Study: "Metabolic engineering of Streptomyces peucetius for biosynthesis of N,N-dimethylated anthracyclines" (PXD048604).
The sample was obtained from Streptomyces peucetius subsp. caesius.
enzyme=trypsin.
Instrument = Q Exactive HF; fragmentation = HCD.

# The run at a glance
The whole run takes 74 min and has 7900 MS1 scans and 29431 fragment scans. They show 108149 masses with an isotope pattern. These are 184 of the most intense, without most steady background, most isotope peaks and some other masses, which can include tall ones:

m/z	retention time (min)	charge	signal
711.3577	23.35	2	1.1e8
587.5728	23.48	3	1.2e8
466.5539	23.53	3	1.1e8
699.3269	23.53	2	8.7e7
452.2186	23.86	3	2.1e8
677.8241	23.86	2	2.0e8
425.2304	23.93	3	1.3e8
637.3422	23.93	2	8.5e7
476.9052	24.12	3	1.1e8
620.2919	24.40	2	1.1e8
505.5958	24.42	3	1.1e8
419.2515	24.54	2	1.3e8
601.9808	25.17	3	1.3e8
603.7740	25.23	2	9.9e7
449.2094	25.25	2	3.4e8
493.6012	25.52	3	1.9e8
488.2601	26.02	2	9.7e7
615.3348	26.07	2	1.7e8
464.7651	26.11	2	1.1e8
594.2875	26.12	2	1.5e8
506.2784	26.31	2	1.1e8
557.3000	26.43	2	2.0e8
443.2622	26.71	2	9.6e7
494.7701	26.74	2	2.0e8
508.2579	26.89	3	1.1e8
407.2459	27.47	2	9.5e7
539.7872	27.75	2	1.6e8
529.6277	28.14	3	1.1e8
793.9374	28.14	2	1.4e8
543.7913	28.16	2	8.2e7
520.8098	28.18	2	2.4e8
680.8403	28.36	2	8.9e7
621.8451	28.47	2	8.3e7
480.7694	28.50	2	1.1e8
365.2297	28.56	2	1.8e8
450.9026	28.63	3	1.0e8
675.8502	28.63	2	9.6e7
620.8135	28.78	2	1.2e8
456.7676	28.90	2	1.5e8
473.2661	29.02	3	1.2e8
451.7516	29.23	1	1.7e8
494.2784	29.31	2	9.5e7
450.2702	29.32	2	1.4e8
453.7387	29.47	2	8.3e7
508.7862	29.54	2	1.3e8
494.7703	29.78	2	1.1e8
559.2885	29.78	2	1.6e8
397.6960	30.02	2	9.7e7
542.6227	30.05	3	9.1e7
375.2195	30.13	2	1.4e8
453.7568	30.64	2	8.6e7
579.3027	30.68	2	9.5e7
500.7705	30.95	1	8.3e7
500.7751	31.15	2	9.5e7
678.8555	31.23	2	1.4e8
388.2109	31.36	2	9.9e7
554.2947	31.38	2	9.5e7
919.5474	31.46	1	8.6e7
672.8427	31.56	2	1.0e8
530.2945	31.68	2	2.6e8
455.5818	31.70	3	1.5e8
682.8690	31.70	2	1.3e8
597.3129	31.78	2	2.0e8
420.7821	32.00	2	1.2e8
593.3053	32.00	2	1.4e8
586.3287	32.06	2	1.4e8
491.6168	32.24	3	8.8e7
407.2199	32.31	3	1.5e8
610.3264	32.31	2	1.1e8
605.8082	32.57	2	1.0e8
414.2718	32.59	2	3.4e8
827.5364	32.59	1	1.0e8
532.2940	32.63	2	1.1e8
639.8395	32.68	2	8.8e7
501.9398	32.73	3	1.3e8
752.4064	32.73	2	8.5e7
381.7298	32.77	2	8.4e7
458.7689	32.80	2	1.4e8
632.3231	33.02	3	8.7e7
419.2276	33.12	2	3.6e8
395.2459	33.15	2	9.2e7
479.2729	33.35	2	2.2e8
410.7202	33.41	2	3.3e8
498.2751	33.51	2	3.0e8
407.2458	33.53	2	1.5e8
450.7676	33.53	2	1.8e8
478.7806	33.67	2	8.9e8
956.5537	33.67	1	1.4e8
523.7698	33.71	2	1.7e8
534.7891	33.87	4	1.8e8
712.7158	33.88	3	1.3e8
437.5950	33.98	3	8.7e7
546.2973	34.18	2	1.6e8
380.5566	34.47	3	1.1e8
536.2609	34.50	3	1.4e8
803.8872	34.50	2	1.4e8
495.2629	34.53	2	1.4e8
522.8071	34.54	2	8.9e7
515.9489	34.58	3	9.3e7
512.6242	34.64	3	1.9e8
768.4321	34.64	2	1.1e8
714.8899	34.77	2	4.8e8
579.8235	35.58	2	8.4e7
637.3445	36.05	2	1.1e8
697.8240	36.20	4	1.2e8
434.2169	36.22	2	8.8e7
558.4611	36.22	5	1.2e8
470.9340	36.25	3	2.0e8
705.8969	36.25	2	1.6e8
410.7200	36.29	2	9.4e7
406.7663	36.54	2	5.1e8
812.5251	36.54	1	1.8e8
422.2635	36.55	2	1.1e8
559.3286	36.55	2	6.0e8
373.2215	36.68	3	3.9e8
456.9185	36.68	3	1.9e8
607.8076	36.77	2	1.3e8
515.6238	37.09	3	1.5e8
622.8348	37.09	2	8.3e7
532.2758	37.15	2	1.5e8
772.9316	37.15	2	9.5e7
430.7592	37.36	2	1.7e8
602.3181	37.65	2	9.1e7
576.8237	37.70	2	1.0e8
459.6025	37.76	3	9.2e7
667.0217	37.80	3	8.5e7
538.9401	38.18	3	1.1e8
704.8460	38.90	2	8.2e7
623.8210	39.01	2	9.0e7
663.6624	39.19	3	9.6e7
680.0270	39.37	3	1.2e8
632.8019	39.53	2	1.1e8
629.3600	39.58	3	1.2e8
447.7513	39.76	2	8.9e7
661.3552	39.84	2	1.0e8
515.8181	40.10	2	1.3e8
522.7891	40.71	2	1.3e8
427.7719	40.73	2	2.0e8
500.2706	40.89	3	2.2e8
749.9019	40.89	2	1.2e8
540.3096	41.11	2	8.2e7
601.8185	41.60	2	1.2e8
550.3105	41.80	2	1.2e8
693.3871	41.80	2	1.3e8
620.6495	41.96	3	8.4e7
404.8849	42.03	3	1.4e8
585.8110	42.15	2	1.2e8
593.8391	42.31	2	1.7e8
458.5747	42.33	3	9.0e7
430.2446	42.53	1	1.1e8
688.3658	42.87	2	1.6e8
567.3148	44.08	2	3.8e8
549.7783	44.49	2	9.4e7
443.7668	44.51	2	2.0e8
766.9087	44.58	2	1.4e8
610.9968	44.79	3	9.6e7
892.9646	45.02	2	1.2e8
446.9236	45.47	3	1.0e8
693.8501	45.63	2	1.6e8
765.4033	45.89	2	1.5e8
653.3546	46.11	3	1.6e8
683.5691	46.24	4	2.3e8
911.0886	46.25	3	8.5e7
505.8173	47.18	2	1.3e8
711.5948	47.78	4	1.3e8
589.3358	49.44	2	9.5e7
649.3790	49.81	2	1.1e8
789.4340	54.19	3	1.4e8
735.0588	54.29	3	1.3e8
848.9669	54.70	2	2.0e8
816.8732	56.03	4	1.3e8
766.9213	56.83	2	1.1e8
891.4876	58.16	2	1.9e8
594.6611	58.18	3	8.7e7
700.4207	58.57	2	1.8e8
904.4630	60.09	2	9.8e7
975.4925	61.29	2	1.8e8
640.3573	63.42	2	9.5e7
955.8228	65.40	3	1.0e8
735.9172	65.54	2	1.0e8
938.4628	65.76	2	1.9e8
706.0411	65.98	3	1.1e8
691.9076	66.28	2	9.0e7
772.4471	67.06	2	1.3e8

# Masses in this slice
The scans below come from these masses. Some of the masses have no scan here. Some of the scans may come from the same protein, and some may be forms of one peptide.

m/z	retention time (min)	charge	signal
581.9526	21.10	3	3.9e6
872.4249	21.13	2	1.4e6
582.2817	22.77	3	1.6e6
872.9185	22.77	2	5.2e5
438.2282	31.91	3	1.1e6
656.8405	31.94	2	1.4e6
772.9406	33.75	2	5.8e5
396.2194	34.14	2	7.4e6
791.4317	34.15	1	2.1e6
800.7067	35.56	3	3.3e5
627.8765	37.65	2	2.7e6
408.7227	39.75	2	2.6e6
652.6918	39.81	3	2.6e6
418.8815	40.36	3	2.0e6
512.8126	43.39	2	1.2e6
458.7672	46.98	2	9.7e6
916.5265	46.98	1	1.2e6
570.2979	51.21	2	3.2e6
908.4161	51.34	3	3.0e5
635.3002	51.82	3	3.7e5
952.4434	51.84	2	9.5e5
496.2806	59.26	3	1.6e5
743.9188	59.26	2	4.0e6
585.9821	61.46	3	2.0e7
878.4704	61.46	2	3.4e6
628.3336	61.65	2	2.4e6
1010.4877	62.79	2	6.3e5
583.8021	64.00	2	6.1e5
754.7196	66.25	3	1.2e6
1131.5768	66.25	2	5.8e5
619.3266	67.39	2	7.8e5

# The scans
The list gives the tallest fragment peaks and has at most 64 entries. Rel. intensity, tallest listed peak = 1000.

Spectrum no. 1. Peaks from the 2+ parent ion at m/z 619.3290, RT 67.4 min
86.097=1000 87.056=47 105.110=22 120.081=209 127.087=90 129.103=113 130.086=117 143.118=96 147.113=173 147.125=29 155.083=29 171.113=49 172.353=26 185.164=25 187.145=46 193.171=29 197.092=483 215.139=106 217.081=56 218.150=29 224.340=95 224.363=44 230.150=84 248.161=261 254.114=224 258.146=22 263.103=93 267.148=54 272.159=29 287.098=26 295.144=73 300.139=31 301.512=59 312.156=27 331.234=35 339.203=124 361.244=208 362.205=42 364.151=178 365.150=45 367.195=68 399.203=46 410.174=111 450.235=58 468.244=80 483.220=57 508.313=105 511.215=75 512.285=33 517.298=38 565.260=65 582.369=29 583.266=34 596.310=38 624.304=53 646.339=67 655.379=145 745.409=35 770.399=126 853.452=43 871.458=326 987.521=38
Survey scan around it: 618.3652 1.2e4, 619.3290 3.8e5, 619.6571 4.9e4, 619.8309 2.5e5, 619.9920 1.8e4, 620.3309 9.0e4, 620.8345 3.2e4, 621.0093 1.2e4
Top hit: VN(-17.03)GLTDFFLTK
Confidence in the match: moderate, 75%
Fragment assignments:
L/I immonium: 86.10
F immonium: 120.08
y1-H2O: 129.10
y1-NH3: 130.09
internal GL-CO: 143.12
y1: 147.11
internal GL: 171.11
internal LT-CO: 187.15
b2: 197.09
internal LT: 215.14
internal TD: 217.08
y2-H2O: 230.15
y2: 248.16
b3: 254.11
internal DF: 263.10
internal FF-CO: 267.15
internal GLT: 272.16
internal FF: 295.14
a4: 339.20
y3: 361.24
internal FLT: 362.21
internal TDF: 364.15
b4: 367.20
internal DFF: 410.17
b5-H2O: 450.24
b5: 468.24
y4: 508.31
internal TDFF: 511.22
y9-H2O++: 512.29
b6-H2O: 565.26
b6: 583.27
y5: 655.38
y6: 770.40
y7-H2O: 853.45
y7: 871.46

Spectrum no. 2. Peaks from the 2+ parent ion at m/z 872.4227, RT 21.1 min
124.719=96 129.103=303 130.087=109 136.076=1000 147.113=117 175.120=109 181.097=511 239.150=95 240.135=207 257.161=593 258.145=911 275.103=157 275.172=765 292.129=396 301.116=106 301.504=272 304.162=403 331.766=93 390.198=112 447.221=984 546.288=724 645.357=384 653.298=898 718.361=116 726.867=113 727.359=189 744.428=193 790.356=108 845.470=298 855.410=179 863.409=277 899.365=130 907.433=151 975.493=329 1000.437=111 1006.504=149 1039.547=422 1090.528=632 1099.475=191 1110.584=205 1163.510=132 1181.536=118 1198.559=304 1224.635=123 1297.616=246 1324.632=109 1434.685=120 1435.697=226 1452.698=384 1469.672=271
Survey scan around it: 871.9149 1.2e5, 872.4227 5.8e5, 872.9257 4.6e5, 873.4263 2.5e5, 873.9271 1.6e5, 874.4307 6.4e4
Top hit: YQGGNNAGHTVVVGDQK
Confidence in the match: very strong, 99%
Fragment assignments:
y1-H2O: 129.10
y1-NH3: 130.09
Y immonium: 136.08
y1: 147.11
y2-H2O: 257.16
y2-NH3: 258.15
b2-NH3: 275.10
y2: 275.17
b2: 292.13
internal GDQ: 301.12
y3: 390.20
y4: 447.22
y5: 546.29
y6: 645.36
y15-NH3++: 718.36
y15++: 726.87
y7: 744.43
b16-H2O++: 790.36
y8: 845.47
p-H2O++: 863.41
b9: 899.37
b10: 1000.44
y10: 1039.55
b11: 1099.48
y11: 1110.58
b12-NH3: 1181.54
b12: 1198.56
y12: 1224.64
b13: 1297.62
y15-H2O: 1434.69
y15-NH3: 1435.70
y15: 1452.70
b15: 1469.67

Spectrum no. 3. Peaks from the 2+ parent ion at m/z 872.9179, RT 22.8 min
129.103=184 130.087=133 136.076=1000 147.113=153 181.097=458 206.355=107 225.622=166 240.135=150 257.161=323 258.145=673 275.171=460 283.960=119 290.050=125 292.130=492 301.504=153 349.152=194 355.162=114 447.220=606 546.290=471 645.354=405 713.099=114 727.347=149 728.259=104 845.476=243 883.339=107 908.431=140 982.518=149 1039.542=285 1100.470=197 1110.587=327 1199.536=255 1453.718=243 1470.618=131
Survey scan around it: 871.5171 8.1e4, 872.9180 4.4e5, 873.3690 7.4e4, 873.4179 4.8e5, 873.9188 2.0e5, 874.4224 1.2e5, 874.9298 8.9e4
Against scan 2, this peptide measures about 0.99 Da heavier. Recurring here: scan 2's y1, y2, y4, y5, y6, y8, y10 and y11. Moved by the same mass, divided by the ion's charge: that scan's b11 to 1100.47, b12 to 1199.54, y15 to 1453.72, y15++ to 727.35.
Top hit: YQGGNN(+0.98)AGHTVVVGDQK
Confidence in the match: weak, 60%
Not ruled out: YQGGN(+0.98)NAGHTVVVGDQK (very weak, 35%)
These differ only in where the modification sits.
Fragment assignments for the first candidate:
y1-H2O: 129.10
y1-NH3: 130.09
Y immonium: 136.08
y1: 147.11
y2-H2O: 257.16
y2-NH3: 258.15
y2: 275.17
b2: 292.13
b3: 349.15
y4: 447.22
y5: 546.29
y6: 645.35
y15++: 727.35
y8: 845.48
b9-NH3: 883.34
y9: 982.52
y10: 1039.54
b11: 1100.47
y11: 1110.59
b12: 1199.54
y15: 1453.72

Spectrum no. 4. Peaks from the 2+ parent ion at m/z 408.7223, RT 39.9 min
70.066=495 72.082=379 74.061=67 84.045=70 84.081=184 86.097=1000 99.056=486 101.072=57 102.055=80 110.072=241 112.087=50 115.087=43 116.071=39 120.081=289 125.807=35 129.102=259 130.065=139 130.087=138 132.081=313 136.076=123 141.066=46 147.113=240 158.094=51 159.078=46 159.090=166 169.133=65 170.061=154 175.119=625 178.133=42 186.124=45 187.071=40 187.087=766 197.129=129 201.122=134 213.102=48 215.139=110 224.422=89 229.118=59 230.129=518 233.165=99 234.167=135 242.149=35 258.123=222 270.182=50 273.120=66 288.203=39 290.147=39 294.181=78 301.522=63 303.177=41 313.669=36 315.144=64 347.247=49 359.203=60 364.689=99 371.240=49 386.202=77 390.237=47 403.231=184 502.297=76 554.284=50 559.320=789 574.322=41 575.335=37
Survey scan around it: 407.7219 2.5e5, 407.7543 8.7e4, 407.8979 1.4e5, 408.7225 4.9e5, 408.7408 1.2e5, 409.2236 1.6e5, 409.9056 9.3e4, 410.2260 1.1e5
Top hit: AWGVLDR
Confidence in the match: very strong, 99%
Fragment assignments:
V immonium: 72.08
L/I immonium: 86.10
R-NH3 immonium: 112.09
y1-NH3: 158.09
W immonium: 159.09
y1: 175.12
internal LD-CO: 201.12
internal LD: 229.12
a2: 230.13
b2: 258.12
internal GVL: 270.18
y2-NH3: 273.12
y2: 290.15
b3: 315.14
y6-NH3++: 364.69
y3-NH3: 386.20
y3: 403.23
y4: 502.30
y5: 559.32

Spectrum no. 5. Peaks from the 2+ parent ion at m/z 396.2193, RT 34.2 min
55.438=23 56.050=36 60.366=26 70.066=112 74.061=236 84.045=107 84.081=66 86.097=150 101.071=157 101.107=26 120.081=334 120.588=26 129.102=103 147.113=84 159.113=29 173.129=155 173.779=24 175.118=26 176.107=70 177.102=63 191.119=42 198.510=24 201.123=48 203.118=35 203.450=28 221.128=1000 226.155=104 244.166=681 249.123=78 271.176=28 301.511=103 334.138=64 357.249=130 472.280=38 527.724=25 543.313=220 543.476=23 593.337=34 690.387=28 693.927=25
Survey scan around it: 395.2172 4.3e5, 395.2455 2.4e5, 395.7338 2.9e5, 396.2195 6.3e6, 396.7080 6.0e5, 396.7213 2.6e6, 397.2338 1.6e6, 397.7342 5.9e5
Top hit: TFADLPK
Confidence in the match: very strong, 99%
Fragment assignments:
P immonium: 70.07
a1: 74.06
K-NH3 immonium: 84.08
L/I immonium: 86.10
K immonium: 101.11
F immonium: 120.08
y1-H2O: 129.10
y1: 147.11
a2: 221.13
y2-H2O: 226.16
y2: 244.17
b2: 249.12
internal FAD: 334.14
y3: 357.25
y4: 472.28
y5: 543.31
y6: 690.39

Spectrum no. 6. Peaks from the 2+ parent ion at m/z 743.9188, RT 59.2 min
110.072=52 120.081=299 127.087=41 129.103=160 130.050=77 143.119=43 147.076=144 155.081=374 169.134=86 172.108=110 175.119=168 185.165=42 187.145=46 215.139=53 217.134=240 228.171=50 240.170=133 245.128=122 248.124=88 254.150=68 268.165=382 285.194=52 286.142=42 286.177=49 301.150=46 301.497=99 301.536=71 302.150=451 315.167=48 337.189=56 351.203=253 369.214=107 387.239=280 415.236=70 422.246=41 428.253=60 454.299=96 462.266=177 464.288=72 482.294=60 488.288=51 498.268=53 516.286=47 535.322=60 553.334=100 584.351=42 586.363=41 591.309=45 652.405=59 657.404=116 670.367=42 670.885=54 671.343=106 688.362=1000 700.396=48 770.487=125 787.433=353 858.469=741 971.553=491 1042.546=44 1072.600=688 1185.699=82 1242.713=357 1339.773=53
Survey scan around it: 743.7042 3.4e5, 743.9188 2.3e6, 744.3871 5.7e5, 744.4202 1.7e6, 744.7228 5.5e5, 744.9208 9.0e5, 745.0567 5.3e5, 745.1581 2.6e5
Top hit: FPGLTLAVPESSLR
Confidence in the match: very strong, 99%
Fragment assignments:
F immonium: 120.08
internal PG-CO: 127.09
internal PG: 155.08
y1: 175.12
internal LT-CO: 187.15
internal LT: 215.14
a2: 217.13
b2: 245.13
internal PGL: 268.17
internal TLA: 286.18
b3: 302.15
internal PGLT: 369.21
a4: 387.24
b4: 415.24
y4: 462.27
internal PGLTL: 482.29
a5: 488.29
b5-H2O: 498.27
b5: 516.29
internal PGLTLA: 553.33
y5: 591.31
y6-NH3: 671.34
y6: 688.36
b7: 700.40
y7: 787.43
y8: 858.47
y9: 971.55
y10: 1072.60
y11: 1185.70
y12: 1242.71
y13: 1339.77

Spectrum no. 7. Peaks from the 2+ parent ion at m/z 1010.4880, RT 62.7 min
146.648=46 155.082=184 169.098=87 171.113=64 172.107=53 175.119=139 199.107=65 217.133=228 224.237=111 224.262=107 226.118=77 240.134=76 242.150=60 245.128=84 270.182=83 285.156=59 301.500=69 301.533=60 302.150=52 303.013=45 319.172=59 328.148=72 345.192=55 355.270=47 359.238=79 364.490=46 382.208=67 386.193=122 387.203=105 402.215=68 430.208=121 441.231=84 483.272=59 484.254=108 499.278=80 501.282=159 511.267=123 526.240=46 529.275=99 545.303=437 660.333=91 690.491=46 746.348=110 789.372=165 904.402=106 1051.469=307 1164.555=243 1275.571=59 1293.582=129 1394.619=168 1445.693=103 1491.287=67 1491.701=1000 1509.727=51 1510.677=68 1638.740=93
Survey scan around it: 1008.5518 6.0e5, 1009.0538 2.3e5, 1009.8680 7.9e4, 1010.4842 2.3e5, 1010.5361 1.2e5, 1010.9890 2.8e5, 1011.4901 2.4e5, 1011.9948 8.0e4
Top hit: VGAGPFPTELFDEDGEALR
Confidence in the match: very strong, 99%
Fragment assignments:
internal GP: 155.08
internal PT-CO: 171.11
y1: 175.12
internal PT: 199.11
internal PF-CO: 217.13
internal AGP: 226.12
internal PF: 245.13
b4: 285.16
internal GPF: 302.15
internal PTE: 328.15
y3: 359.24
b5: 382.21
internal PTEL: 441.23
a6: 501.28
b6-H2O: 511.27
y9++: 526.24
b6: 529.28
y5: 545.30
y6: 660.33
y13++: 746.35
y7: 789.37
y8: 904.40
y9: 1051.47
y10: 1164.56
y11-H2O: 1275.57
y11: 1293.58
y13: 1491.70
y14: 1638.74

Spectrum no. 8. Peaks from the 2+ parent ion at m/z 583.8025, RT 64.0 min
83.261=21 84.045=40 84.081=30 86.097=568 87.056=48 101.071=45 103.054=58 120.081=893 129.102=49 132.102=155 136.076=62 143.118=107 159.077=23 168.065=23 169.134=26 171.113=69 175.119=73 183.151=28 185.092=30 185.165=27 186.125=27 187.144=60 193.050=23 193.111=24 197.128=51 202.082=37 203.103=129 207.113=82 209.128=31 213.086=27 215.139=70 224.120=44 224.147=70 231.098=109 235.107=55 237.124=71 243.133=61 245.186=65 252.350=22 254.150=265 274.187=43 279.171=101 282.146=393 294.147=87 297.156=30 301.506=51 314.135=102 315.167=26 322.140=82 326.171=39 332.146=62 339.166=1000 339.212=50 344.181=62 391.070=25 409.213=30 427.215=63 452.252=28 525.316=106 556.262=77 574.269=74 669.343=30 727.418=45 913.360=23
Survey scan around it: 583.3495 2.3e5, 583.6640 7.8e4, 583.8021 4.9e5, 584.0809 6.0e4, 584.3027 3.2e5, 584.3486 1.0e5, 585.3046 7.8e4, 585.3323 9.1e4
Top hit: TETIEINSFL
Confidence in the match: strong, 85%
Fragment assignments:
E-H2O immonium: 84.05
L/I immonium: 86.10
N immonium: 87.06
F immonium: 120.08
y1: 132.10
a2: 203.10
b2-H2O: 213.09
b2: 231.10
y2: 279.17
internal INS-H2O: 297.16
b3-H2O: 314.14
internal INS: 315.17
internal ETI-H2O: 326.17
b3: 332.15
internal ETI: 344.18
b4-H2O: 427.22
b5-H2O: 556.26
b5: 574.27
b6-H2O: 669.34

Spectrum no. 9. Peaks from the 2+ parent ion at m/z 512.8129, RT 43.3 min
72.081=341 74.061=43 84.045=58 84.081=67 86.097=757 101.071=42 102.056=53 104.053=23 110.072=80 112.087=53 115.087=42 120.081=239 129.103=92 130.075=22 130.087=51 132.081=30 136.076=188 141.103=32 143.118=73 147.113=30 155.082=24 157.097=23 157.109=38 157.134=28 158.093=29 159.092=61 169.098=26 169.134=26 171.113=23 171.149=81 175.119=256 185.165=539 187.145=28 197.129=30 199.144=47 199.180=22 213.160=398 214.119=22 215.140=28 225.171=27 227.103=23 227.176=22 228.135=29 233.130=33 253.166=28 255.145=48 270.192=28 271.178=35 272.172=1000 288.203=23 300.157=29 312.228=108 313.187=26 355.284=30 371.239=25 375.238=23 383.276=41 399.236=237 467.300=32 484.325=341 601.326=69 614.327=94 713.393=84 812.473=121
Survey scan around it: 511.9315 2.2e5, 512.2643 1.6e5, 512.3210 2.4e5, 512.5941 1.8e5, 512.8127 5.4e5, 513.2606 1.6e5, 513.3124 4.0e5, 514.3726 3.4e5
Top hit: VIVVNLDPR
Confidence in the match: very strong, 99%
Fragment assignments:
V immonium: 72.08
L/I immonium: 86.10
R-NH3 immonium: 112.09
y1-H2O: 157.11
y1-NH3: 158.09
internal VV-CO: 171.15
y1: 175.12
a2: 185.17
internal VV: 199.14
b2: 213.16
internal VN: 214.12
internal NL: 228.14
y2-NH3: 255.15
y2: 272.17
b3: 312.23
internal VVN: 313.19
y5: 614.33
y6: 713.39
y7: 812.47

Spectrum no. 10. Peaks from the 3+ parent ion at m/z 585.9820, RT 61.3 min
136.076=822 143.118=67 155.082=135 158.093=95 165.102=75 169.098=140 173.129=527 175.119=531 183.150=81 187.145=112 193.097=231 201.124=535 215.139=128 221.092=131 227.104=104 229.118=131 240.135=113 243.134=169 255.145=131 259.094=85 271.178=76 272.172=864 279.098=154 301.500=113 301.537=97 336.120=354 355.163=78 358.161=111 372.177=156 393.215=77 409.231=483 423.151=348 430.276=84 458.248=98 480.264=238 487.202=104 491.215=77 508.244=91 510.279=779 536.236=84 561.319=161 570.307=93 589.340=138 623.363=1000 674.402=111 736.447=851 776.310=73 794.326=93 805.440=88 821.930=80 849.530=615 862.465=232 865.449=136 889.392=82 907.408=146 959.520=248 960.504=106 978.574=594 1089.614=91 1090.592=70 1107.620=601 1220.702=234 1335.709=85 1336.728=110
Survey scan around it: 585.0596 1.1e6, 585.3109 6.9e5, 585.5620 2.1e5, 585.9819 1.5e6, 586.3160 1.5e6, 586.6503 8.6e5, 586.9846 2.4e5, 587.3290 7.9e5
Top hit: ISGYDLEELLLTHPR
Confidence in the match: very strong, 99%
Fragment assignments:
Y immonium: 136.08
y1-NH3: 158.09
a2: 173.13
y1: 175.12
internal LT-CO: 187.15
internal GY-CO: 193.10
b2: 201.12
internal LT: 215.14
internal GY: 221.09
internal DL: 229.12
b3-H2O: 240.14
internal LE: 243.13
y2-NH3: 255.15
internal EE: 259.09
y2: 272.17
internal YD: 279.10
internal GYD: 336.12
internal DLE: 358.16
internal LEE: 372.18
y3: 409.23
internal SGYD: 423.15
internal DLEE: 487.20
a5: 508.24
y4: 510.28
b5: 536.24
y5: 623.36
y6: 736.45
y14++: 821.93
y7: 849.53
b8-H2O: 889.39
b8: 907.41
y8: 978.57
y9-H2O: 1089.61
y9-NH3: 1090.59
y9: 1107.62
y10: 1220.70

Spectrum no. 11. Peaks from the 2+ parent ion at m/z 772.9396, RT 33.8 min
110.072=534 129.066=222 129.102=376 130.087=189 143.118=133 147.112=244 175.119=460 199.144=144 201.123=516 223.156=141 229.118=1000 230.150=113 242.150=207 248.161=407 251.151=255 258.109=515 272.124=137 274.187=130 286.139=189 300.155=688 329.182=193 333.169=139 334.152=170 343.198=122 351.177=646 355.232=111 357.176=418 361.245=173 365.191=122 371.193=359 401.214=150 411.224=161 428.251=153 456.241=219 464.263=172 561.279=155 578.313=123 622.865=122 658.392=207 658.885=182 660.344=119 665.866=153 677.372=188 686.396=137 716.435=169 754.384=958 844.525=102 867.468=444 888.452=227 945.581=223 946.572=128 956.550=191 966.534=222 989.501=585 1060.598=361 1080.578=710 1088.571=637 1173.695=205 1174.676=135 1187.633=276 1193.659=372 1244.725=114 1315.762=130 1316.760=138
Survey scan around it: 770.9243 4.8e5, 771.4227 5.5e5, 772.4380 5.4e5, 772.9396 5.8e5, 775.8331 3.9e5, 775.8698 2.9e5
Top hit: VEAALDTKNQLLTK isolated at M+1
Confidence in the match: very strong, 99%
Fragment assignments:
y1-H2O: 129.10
y1-NH3: 130.09
y1: 147.11
a2: 201.12
b2: 229.12
y2-H2O: 230.15
y2: 248.16
internal EAA: 272.12
b3: 300.16
a4: 343.20
internal QLL: 355.23
y3: 361.25
b4: 371.19
y11++: 622.87
y12++: 658.39
y6: 716.44
y7: 844.53
y8: 945.58
y9: 1060.60
y10: 1173.70
y11: 1244.73
y12: 1315.76
y12 isotope: 1316.76

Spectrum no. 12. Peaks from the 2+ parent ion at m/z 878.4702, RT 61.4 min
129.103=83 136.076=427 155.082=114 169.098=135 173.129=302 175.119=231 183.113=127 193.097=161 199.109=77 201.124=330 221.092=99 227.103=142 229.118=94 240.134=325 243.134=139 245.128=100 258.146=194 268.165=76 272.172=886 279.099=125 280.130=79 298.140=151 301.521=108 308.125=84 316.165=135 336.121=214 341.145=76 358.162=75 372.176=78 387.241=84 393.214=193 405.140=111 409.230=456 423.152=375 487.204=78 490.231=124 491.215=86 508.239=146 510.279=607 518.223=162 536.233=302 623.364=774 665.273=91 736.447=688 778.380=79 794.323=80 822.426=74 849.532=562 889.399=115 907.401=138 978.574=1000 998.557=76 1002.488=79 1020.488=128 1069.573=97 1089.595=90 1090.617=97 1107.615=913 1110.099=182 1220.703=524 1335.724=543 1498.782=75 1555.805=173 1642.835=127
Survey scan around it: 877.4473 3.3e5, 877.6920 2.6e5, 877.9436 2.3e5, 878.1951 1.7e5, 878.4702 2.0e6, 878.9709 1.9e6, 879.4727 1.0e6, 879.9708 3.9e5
The same neutral mass as scan 10, at another charge and at about the same time. Shared peaks include scan 10's y3, y4, y5, y6, y7, y8, y9 and y10.
Top hit: ISGYDLEELLLTHPR
Confidence in the match: very strong, 99%
Fragment assignments:
Y immonium: 136.08
a2: 173.13
y1: 175.12
b2-H2O: 183.11
internal GY-CO: 193.10
b2: 201.12
internal GY: 221.09
internal DL: 229.12
b3-H2O: 240.13
internal LE: 243.13
b3: 258.15
y2: 272.17
internal YD: 279.10
internal SGY: 308.13
internal GYD: 336.12
internal DLE: 358.16
internal LEE: 372.18
y3: 409.23
internal SGYD: 423.15
internal DLEE: 487.20
a5: 508.24
y4: 510.28
b5-H2O: 518.22
b5: 536.23
y5: 623.36
y6: 736.45
y7: 849.53
b8-H2O: 889.40
b8: 907.40
y8: 978.57
b9: 1020.49
y9-H2O: 1089.60
y9: 1107.62
y10: 1220.70
y11: 1335.72
y12: 1498.78
y13: 1555.81
y14: 1642.84

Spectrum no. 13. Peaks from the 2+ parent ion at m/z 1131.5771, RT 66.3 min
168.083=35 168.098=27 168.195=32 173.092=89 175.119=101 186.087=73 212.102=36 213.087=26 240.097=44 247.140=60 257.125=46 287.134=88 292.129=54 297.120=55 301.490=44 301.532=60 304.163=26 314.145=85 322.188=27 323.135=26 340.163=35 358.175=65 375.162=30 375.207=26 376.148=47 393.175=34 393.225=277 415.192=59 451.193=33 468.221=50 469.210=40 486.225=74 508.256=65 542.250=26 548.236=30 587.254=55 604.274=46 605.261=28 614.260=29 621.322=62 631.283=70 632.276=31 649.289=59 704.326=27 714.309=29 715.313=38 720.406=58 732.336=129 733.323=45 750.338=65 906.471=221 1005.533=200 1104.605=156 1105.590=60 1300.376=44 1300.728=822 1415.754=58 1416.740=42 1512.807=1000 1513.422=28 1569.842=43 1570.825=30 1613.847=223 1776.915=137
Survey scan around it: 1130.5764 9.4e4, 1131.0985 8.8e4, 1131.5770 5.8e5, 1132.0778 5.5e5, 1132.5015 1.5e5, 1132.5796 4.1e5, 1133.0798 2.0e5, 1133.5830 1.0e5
Top hit: ATGQQYTPDPVVVGEVLDAFR
Confidence in the match: very strong, 99%
Fragment assignments:
b2: 173.09
y1: 175.12
internal GQ: 186.09
b3-H2O: 212.10
internal PD: 213.09
internal QQ: 257.13
internal TGQ: 287.13
internal QY: 292.13
internal GQQ: 314.15
y2: 322.19
b4-H2O: 340.16
b4: 358.18
internal QYT: 393.18
y3: 393.23
internal TGQQ: 415.19
b5-H2O: 468.22
b5-NH3: 469.21
b5: 486.23
y4: 508.26
b6-H2O: 631.28
b6-NH3: 632.28
b6: 649.29
y6: 720.41
b7-H2O: 732.34
b7-NH3: 733.32
b7: 750.34
y8: 906.47
y9: 1005.53
y10: 1104.61
y12: 1300.73
y13: 1415.75
y14: 1512.81
y15: 1613.85
y16: 1776.92

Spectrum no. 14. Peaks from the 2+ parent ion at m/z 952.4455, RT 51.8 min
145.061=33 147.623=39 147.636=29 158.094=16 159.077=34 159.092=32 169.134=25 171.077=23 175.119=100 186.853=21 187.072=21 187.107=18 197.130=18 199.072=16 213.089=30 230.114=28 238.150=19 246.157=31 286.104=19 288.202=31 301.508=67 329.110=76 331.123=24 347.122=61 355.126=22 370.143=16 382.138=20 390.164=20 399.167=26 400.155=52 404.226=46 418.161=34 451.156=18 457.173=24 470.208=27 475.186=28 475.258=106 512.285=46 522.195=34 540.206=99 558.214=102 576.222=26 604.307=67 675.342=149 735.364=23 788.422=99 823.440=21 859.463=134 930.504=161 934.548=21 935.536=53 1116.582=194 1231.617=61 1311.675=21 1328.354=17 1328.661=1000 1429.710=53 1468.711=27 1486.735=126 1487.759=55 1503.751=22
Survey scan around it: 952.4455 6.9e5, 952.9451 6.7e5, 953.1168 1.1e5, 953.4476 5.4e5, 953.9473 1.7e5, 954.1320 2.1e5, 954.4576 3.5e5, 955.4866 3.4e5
Top hit: SGSDAGTPDWAALAEASAAR
Confidence in the match: very strong, 99%
Fragment assignments:
b2: 145.06
y1-NH3: 158.09
internal GT: 159.08
W immonium: 159.09
y1: 175.12
internal DA: 187.07
internal PD: 213.09
internal AGT: 230.11
y2: 246.16
b4-H2O: 329.11
internal GSDA: 331.12
b4: 347.12
a5: 390.16
internal PDW: 399.17
y4: 404.23
b5: 418.16
b6-H2O: 457.17
internal PDWA: 470.21
b6: 475.19
y5: 475.26
b7-H2O: 558.21
b7: 576.22
y6: 604.31
y7: 675.34
y15-NH3++: 735.36
y8: 788.42
y9: 859.46
y10: 930.50
y11: 1116.58
y12: 1231.62
y13: 1328.66
y14: 1429.71
y15-H2O: 1468.71
y15: 1486.74

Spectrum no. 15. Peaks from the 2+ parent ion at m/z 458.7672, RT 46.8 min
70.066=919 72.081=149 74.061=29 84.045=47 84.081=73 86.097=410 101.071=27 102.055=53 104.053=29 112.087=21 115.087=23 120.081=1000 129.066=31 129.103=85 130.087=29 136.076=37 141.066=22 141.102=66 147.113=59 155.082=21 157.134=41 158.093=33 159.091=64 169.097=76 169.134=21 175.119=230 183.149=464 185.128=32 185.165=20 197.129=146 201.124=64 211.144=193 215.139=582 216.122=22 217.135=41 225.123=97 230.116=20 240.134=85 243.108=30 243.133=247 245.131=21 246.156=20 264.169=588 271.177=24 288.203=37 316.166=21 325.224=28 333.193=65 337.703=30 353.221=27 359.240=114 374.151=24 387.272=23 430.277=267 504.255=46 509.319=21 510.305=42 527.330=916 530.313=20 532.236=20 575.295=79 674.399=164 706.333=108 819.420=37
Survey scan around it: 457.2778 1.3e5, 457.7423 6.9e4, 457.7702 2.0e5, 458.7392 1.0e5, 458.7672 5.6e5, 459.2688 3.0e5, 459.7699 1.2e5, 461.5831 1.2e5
Top hit: ELFPAALR
Confidence in the match: very strong, 99%
Fragment assignments:
P immonium: 70.07
E-H2O immonium: 84.05
L/I immonium: 86.10
a1: 102.06
R-NH3 immonium: 112.09
F immonium: 120.08
internal PA-CO: 141.10
internal AL-CO: 157.13
y1-NH3: 158.09
internal PA: 169.10
y1: 175.12
internal AL: 185.13
a2: 215.14
internal FP-CO: 217.14
b2-H2O: 225.12
internal PAA: 240.13
b2: 243.13
internal FP: 245.13
y5++: 264.17
y2-NH3: 271.18
y2: 288.20
internal FPA: 316.17
y6++: 337.70
internal PAAL: 353.22
y3: 359.24
y4: 430.28
y5-NH3: 510.31
y5: 527.33
y6: 674.40

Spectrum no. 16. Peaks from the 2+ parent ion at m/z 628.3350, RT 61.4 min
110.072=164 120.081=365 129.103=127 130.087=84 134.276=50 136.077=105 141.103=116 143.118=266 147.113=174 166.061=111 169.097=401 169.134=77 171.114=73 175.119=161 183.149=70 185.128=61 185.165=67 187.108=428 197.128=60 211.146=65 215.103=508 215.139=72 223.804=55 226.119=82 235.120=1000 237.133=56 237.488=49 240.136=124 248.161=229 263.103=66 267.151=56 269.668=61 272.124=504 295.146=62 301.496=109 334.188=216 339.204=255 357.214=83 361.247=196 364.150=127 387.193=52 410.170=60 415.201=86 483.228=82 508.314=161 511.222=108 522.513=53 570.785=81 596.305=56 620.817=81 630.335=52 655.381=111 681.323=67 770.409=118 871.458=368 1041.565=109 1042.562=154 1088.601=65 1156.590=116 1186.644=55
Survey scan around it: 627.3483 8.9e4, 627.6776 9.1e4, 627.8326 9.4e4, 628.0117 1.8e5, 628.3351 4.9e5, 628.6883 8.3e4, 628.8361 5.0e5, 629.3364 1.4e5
Top hit: VN(+0.98)GLTDFFLTK
Confidence in the match: very strong, 99%
Fragment assignments:
F immonium: 120.08
y1-H2O: 129.10
y1-NH3: 130.09
y1: 147.11
a2: 187.11
b2: 215.10
y2: 248.16
b3: 272.12
y3: 361.25
internal TDF: 364.15
internal DFF: 410.17
y4: 508.31
internal TDFF: 511.22
y5: 655.38
y6: 770.41
y7: 871.46
y9: 1041.57
y10: 1156.59

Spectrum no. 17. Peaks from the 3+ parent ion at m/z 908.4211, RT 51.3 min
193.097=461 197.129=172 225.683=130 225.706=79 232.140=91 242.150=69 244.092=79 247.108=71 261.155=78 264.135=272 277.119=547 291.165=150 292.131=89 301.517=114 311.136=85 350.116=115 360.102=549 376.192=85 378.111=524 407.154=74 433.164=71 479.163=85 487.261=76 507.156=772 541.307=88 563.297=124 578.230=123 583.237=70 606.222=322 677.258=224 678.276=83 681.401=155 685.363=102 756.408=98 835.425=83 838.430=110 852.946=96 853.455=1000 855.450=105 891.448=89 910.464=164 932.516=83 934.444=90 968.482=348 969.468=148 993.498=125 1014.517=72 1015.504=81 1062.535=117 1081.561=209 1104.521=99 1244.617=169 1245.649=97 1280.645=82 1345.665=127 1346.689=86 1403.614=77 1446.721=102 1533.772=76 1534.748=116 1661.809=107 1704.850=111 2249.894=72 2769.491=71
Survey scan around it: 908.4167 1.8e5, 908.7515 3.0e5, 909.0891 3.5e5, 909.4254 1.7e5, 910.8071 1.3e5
Top hit: C(+39.99)SFEVAAADQGASTTYIDPAGSHIGSK
Confidence in the match: weak, 40%
Fragment assignments:
internal VAA: 242.15
internal DQ: 244.09
internal FE: 277.12
y3: 291.17
a3: 350.12
b3-H2O: 360.10
b3: 378.11
b4: 507.16
y5: 541.31
internal PAGSHI: 563.30
a5: 578.23
b5: 606.22
b6: 677.26
y7: 685.36
y8: 756.41
y9: 853.46
y10: 968.48
y11: 1081.56
y12: 1244.62
y13: 1345.67
y14: 1446.72
y15: 1533.77
y17: 1661.81

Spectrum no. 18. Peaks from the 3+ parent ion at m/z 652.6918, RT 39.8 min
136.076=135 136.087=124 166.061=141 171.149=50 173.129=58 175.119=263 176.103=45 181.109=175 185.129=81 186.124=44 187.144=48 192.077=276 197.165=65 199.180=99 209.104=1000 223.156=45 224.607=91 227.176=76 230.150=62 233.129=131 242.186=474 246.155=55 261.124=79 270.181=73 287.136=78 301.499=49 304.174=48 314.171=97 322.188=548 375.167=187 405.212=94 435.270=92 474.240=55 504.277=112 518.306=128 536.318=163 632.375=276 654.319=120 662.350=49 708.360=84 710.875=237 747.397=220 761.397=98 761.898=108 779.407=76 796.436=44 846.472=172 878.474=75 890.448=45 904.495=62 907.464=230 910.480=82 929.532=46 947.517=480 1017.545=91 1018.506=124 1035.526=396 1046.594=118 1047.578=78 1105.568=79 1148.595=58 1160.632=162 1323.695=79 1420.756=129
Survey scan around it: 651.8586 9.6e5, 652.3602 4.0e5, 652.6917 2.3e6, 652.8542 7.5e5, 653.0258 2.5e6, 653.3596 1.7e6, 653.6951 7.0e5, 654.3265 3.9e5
Top hit: AHLITPYNVTVDKVTER
Confidence in the match: moderate, 70%
Not ruled out: AHIITPYNVTVDKVTER (very weak, 30%)
The sequence fits with Ile and with Leu.
Fragment assignments for the first candidate:
Y immonium: 136.08
y1: 175.12
a2: 181.11
internal LI-CO: 199.18
b2: 209.10
internal LI: 227.18
internal PY-CO: 233.13
internal PY: 261.12
y2-NH3: 287.14
b3-H2O: 304.17
b3: 322.19
internal PYN: 375.17
y3: 405.21
b4: 435.27
y4: 504.28
b5-H2O: 518.31
b5: 536.32
y5: 632.38
y11++: 662.35
y12++: 710.88
y6: 747.40
y13++: 761.40
y13++ isotope: 761.90
b7: 796.44
y7: 846.47
b8: 910.48
y8: 947.52
y9: 1046.59
y10: 1160.63
y11: 1323.70
y12: 1420.76

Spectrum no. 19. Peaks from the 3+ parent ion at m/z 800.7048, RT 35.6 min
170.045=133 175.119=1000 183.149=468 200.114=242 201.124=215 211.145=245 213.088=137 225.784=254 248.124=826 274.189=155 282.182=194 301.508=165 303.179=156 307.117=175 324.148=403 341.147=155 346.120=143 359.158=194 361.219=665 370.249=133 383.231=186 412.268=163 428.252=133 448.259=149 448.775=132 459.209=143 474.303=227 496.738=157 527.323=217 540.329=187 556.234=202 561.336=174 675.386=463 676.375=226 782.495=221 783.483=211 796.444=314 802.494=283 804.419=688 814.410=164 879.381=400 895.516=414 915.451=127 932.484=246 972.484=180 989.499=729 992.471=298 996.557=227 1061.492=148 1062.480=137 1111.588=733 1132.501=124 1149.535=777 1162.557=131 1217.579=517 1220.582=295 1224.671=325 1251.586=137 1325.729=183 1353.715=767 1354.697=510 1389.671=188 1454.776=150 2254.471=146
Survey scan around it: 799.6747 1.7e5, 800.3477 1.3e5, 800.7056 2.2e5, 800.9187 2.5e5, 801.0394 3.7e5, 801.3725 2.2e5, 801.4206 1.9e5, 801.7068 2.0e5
Top hit: WHPQNTDLSTAC(+57.02)GQENSISVR
Confidence in the match: very strong, 99%
Fragment assignments:
y1: 175.12
internal LS: 201.12
y2: 274.19
b2: 324.15
internal C(+57.02)GQ: 346.12
y3: 361.22
y4: 474.30
b8++: 496.74
y5: 561.34
y6: 675.39
y7: 804.42
b7: 879.38
y8-NH3: 915.45
y8: 932.48
y9-NH3: 972.48
y9: 989.50
b8: 992.47
b9-H2O: 1061.49
b9-NH3: 1062.48
y10-NH3: 1132.50
y10: 1149.54
y11: 1220.58
b11: 1251.59

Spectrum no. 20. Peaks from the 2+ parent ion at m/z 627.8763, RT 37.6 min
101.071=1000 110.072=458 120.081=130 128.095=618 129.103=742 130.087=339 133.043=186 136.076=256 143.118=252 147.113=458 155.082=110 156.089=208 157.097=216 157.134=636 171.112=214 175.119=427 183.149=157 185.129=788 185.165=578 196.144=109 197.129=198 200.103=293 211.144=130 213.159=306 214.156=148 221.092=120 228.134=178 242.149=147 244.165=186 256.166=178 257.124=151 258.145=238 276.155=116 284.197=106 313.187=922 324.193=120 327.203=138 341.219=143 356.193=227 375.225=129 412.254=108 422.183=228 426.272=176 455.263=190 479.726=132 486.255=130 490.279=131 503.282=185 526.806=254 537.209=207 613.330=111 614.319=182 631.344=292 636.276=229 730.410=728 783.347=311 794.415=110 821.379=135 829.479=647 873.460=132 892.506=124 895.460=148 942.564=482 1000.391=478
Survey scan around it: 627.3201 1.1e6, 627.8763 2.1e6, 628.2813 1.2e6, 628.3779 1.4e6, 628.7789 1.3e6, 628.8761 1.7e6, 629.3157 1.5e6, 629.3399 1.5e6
Top hit: IAQLVVQQVEK
Confidence in the match: very strong, 99%
Fragment assignments:
Q immonium: 101.07
y1-H2O: 129.10
y1-NH3: 130.09
y1: 147.11
a2: 157.13
b2: 185.13
y2-H2O: 258.15
y2: 276.16
b3: 313.19
internal VVQ: 327.20
internal QLV: 341.22
internal VQQ: 356.19
y3: 375.23
internal AQLV: 412.25
b4: 426.27
internal VVQQ: 455.26
y4-NH3: 486.26
y4: 503.28
y9-H2O++: 526.81
y5-H2O: 613.33
y5-NH3: 614.32
y5: 631.34
y6: 730.41
y7: 829.48
y8: 942.56
Probably co-isolated: VGVGC(+57.02)FVDSC(+57.02)R (2+), giving b2 157.10, y1 175.12, b3 256.17, y3 422.18, y4 537.21, y5 636.28, y6 783.35

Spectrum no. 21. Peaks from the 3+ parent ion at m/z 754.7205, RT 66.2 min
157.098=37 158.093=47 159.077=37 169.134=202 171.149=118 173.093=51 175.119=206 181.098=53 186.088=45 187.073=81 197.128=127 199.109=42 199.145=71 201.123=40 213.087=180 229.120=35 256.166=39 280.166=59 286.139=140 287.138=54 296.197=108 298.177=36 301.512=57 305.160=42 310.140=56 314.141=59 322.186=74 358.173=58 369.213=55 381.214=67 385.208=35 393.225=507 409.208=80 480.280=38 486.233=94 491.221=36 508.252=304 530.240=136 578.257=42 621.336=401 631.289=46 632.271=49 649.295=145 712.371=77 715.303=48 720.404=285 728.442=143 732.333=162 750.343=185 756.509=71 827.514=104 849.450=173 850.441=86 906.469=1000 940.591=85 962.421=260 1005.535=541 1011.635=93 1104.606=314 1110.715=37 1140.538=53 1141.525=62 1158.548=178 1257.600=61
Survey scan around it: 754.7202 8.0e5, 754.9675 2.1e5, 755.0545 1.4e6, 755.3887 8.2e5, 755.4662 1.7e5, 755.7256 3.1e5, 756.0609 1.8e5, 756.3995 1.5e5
The same neutral mass as scan 13, at another charge and at about the same time. The peaks in common include that scan's y1, y2, y3, y4, y6, y8, y9 and y10.
Top hit: ATGQQYTPDPVVVGEVLDAFR
Confidence in the match: very strong, 99%
Fragment assignments:
internal VG: 157.10
y1-NH3: 158.09
internal TG: 159.08
internal PV-CO: 169.13
internal VV-CO: 171.15
b2: 173.09
y1: 175.12
internal TP-H2O: 181.10
internal GQ: 186.09
internal GE: 187.07
internal PV: 197.13
internal TP: 199.11
internal VV: 199.15
internal EV-CO: 201.12
internal PD: 213.09
internal EV: 229.12
internal VVG: 256.17
internal VGE: 286.14
internal TGQ: 287.14
internal PVV: 296.20
y2-NH3: 305.16
internal PDP: 310.14
y2: 322.19
b4: 358.17
internal VVGE: 385.21
y3: 393.23
internal PDPV: 409.21
b5: 486.23
y4-NH3: 491.22
y4: 508.25
y5: 621.34
b6-H2O: 631.29
b6-NH3: 632.27
b6: 649.30
y6: 720.40
b7-H2O: 732.33
b7: 750.34
y7: 849.45
y8: 906.47
b9: 962.42
y9: 1005.54
y10: 1104.61
b11-H2O: 1140.54
b11-NH3: 1141.53
b11: 1158.55
b12: 1257.60

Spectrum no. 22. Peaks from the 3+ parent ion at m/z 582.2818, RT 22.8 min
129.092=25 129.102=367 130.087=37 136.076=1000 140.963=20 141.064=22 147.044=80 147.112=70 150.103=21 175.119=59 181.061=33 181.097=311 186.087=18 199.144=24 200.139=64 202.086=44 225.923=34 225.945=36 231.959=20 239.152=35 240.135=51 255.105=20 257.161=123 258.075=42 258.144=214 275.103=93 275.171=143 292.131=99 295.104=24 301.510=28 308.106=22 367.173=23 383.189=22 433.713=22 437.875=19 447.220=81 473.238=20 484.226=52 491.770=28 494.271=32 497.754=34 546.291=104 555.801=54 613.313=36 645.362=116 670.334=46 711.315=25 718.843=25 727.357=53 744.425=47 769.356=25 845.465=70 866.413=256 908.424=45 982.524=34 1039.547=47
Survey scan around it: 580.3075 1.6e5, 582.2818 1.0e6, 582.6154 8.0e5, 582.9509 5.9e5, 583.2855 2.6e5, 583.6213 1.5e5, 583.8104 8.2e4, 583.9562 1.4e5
Against scan 2, this peptide measures about 0.99 Da heavier. The peaks in common include scan 2's y1, y2, y4, y5, y6, y7, y8 and y10. Moved by the same mass, divided by the ion's charge: scan 2's y15++ to 727.36.
Top hit: YQGGNN(+0.98)AGHTVVVGDQK
Confidence in the match: strong, 85%
Not ruled out: YQGGN(+0.98)NAGHTVVVGDQK (very weak, 10%)
These differ only in where the modification sits.
Fragment assignments for the first candidate:
y1-H2O: 129.10
y1-NH3: 130.09
Y immonium: 136.08
y1: 147.11
internal QG: 186.09
internal VV: 199.14
y2-H2O: 257.16
y2-NH3: 258.14
b2-NH3: 275.10
y2: 275.17
b2: 292.13
internal AGHT: 367.17
y4: 447.22
y9++: 491.77
y5: 546.29
y11++: 555.80
y12++: 613.31
y6: 645.36
y13++: 670.33
y15-NH3++: 718.84
y15++: 727.36
y7: 744.43
y8: 845.47
y9: 982.52
y10: 1039.55

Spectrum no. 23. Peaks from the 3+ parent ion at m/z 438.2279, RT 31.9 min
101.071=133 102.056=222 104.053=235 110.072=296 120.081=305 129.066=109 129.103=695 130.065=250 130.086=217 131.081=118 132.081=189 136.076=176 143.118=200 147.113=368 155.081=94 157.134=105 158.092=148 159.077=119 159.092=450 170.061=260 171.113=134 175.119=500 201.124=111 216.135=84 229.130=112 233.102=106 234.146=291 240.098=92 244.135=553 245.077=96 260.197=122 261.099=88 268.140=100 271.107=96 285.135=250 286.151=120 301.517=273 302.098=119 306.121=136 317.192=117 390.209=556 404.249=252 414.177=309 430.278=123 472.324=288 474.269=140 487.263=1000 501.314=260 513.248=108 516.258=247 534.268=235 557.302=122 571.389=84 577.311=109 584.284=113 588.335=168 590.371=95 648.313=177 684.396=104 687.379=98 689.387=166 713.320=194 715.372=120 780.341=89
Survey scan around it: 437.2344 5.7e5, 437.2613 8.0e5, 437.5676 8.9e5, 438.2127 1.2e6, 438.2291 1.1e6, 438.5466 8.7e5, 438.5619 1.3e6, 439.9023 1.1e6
Top hit: FHEVAELPGSAR
Confidence in the match: very strong, 99%
Fragment assignments:
E immonium: 102.06
H immonium: 110.07
F immonium: 120.08
y1-NH3: 158.09
y1: 175.12
y2-NH3: 229.13
y5++: 244.14
b2: 285.14
y4: 390.21
b3: 414.18
y5: 487.26
b4: 513.25
b10++: 534.27
b5: 584.28
b6: 713.32

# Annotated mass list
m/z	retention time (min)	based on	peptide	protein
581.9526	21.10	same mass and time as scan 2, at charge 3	YQGGNNAGHTVVVGDQK	purA
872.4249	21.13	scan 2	YQGGNNAGHTVVVGDQK	purA
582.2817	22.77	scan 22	YQGGNN(+0.98)AGHTVVVGDQK (site uncertain)	purA
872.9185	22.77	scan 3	YQGGNN(+0.98)AGHTVVVGDQK (site uncertain)	purA
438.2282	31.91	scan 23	FHEVAELPGSAR	dut
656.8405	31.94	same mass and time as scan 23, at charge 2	FHEVAELPGSAR	dut
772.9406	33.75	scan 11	VEAALDTKNQLLTK isolated at M+1	purA
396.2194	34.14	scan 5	TFADLPK	purA
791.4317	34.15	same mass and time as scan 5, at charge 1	TFADLPK	purA
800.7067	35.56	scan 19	WHPQNTDLSTAC(+57.02)GQENSISVR	-
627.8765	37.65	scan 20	IAQLVVQQVEK	dut
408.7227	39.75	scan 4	AWGVLDR	-
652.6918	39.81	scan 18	AHLITPYNVTVDKVTER (I or L uncertain)	purA
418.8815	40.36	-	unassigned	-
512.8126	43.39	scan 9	VIVVNLDPR	dut
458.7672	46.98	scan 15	ELFPAALR	-
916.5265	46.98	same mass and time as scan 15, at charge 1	ELFPAALR	-
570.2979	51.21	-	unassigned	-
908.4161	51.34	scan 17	C(+39.99)SFEVAAADQGASTTYIDPAGSHIGSK (only a guess)	-
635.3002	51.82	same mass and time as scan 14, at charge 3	SGSDAGTPDWAALAEASAAR	-
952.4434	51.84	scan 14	SGSDAGTPDWAALAEASAAR	-
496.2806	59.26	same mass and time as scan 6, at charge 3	FPGLTLAVPESSLR	-
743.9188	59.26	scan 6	FPGLTLAVPESSLR	-
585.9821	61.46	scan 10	ISGYDLEELLLTHPR	-
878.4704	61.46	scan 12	ISGYDLEELLLTHPR	-
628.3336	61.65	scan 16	VN(+0.98)GLTDFFLTK	purA
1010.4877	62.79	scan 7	VGAGPFPTELFDEDGEALR	purA
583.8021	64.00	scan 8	TETIEINSFL	purA
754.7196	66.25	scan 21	ATGQQYTPDPVVVGEVLDAFR	-
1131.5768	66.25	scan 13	ATGQQYTPDPVVVGEVLDAFR	-
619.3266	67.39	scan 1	VN(-17.03)GLTDFFLTK (uncertain)	purA, if the peptide is right

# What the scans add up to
- Scans 2, 3, 5, 7, 8, 11, 16, 18 and 22: 7 peptides of Adenylosuccinate synthetase (purA, A0ABY6IC84). These scans cover residues 33-49, 102-118, 160-173, 272-290, 320-330, 385-391 and 418-427 of its 427 residues. Scan 1 may belong here too.
- Scans 9, 20 and 23: 3 peptides of Deoxyuridine 5'-triphosphate nucleotidohydrolase (dut, A0ABY6IDJ1). These scans cover residues 94-102, 113-123 and 126-137 of its 170 residues.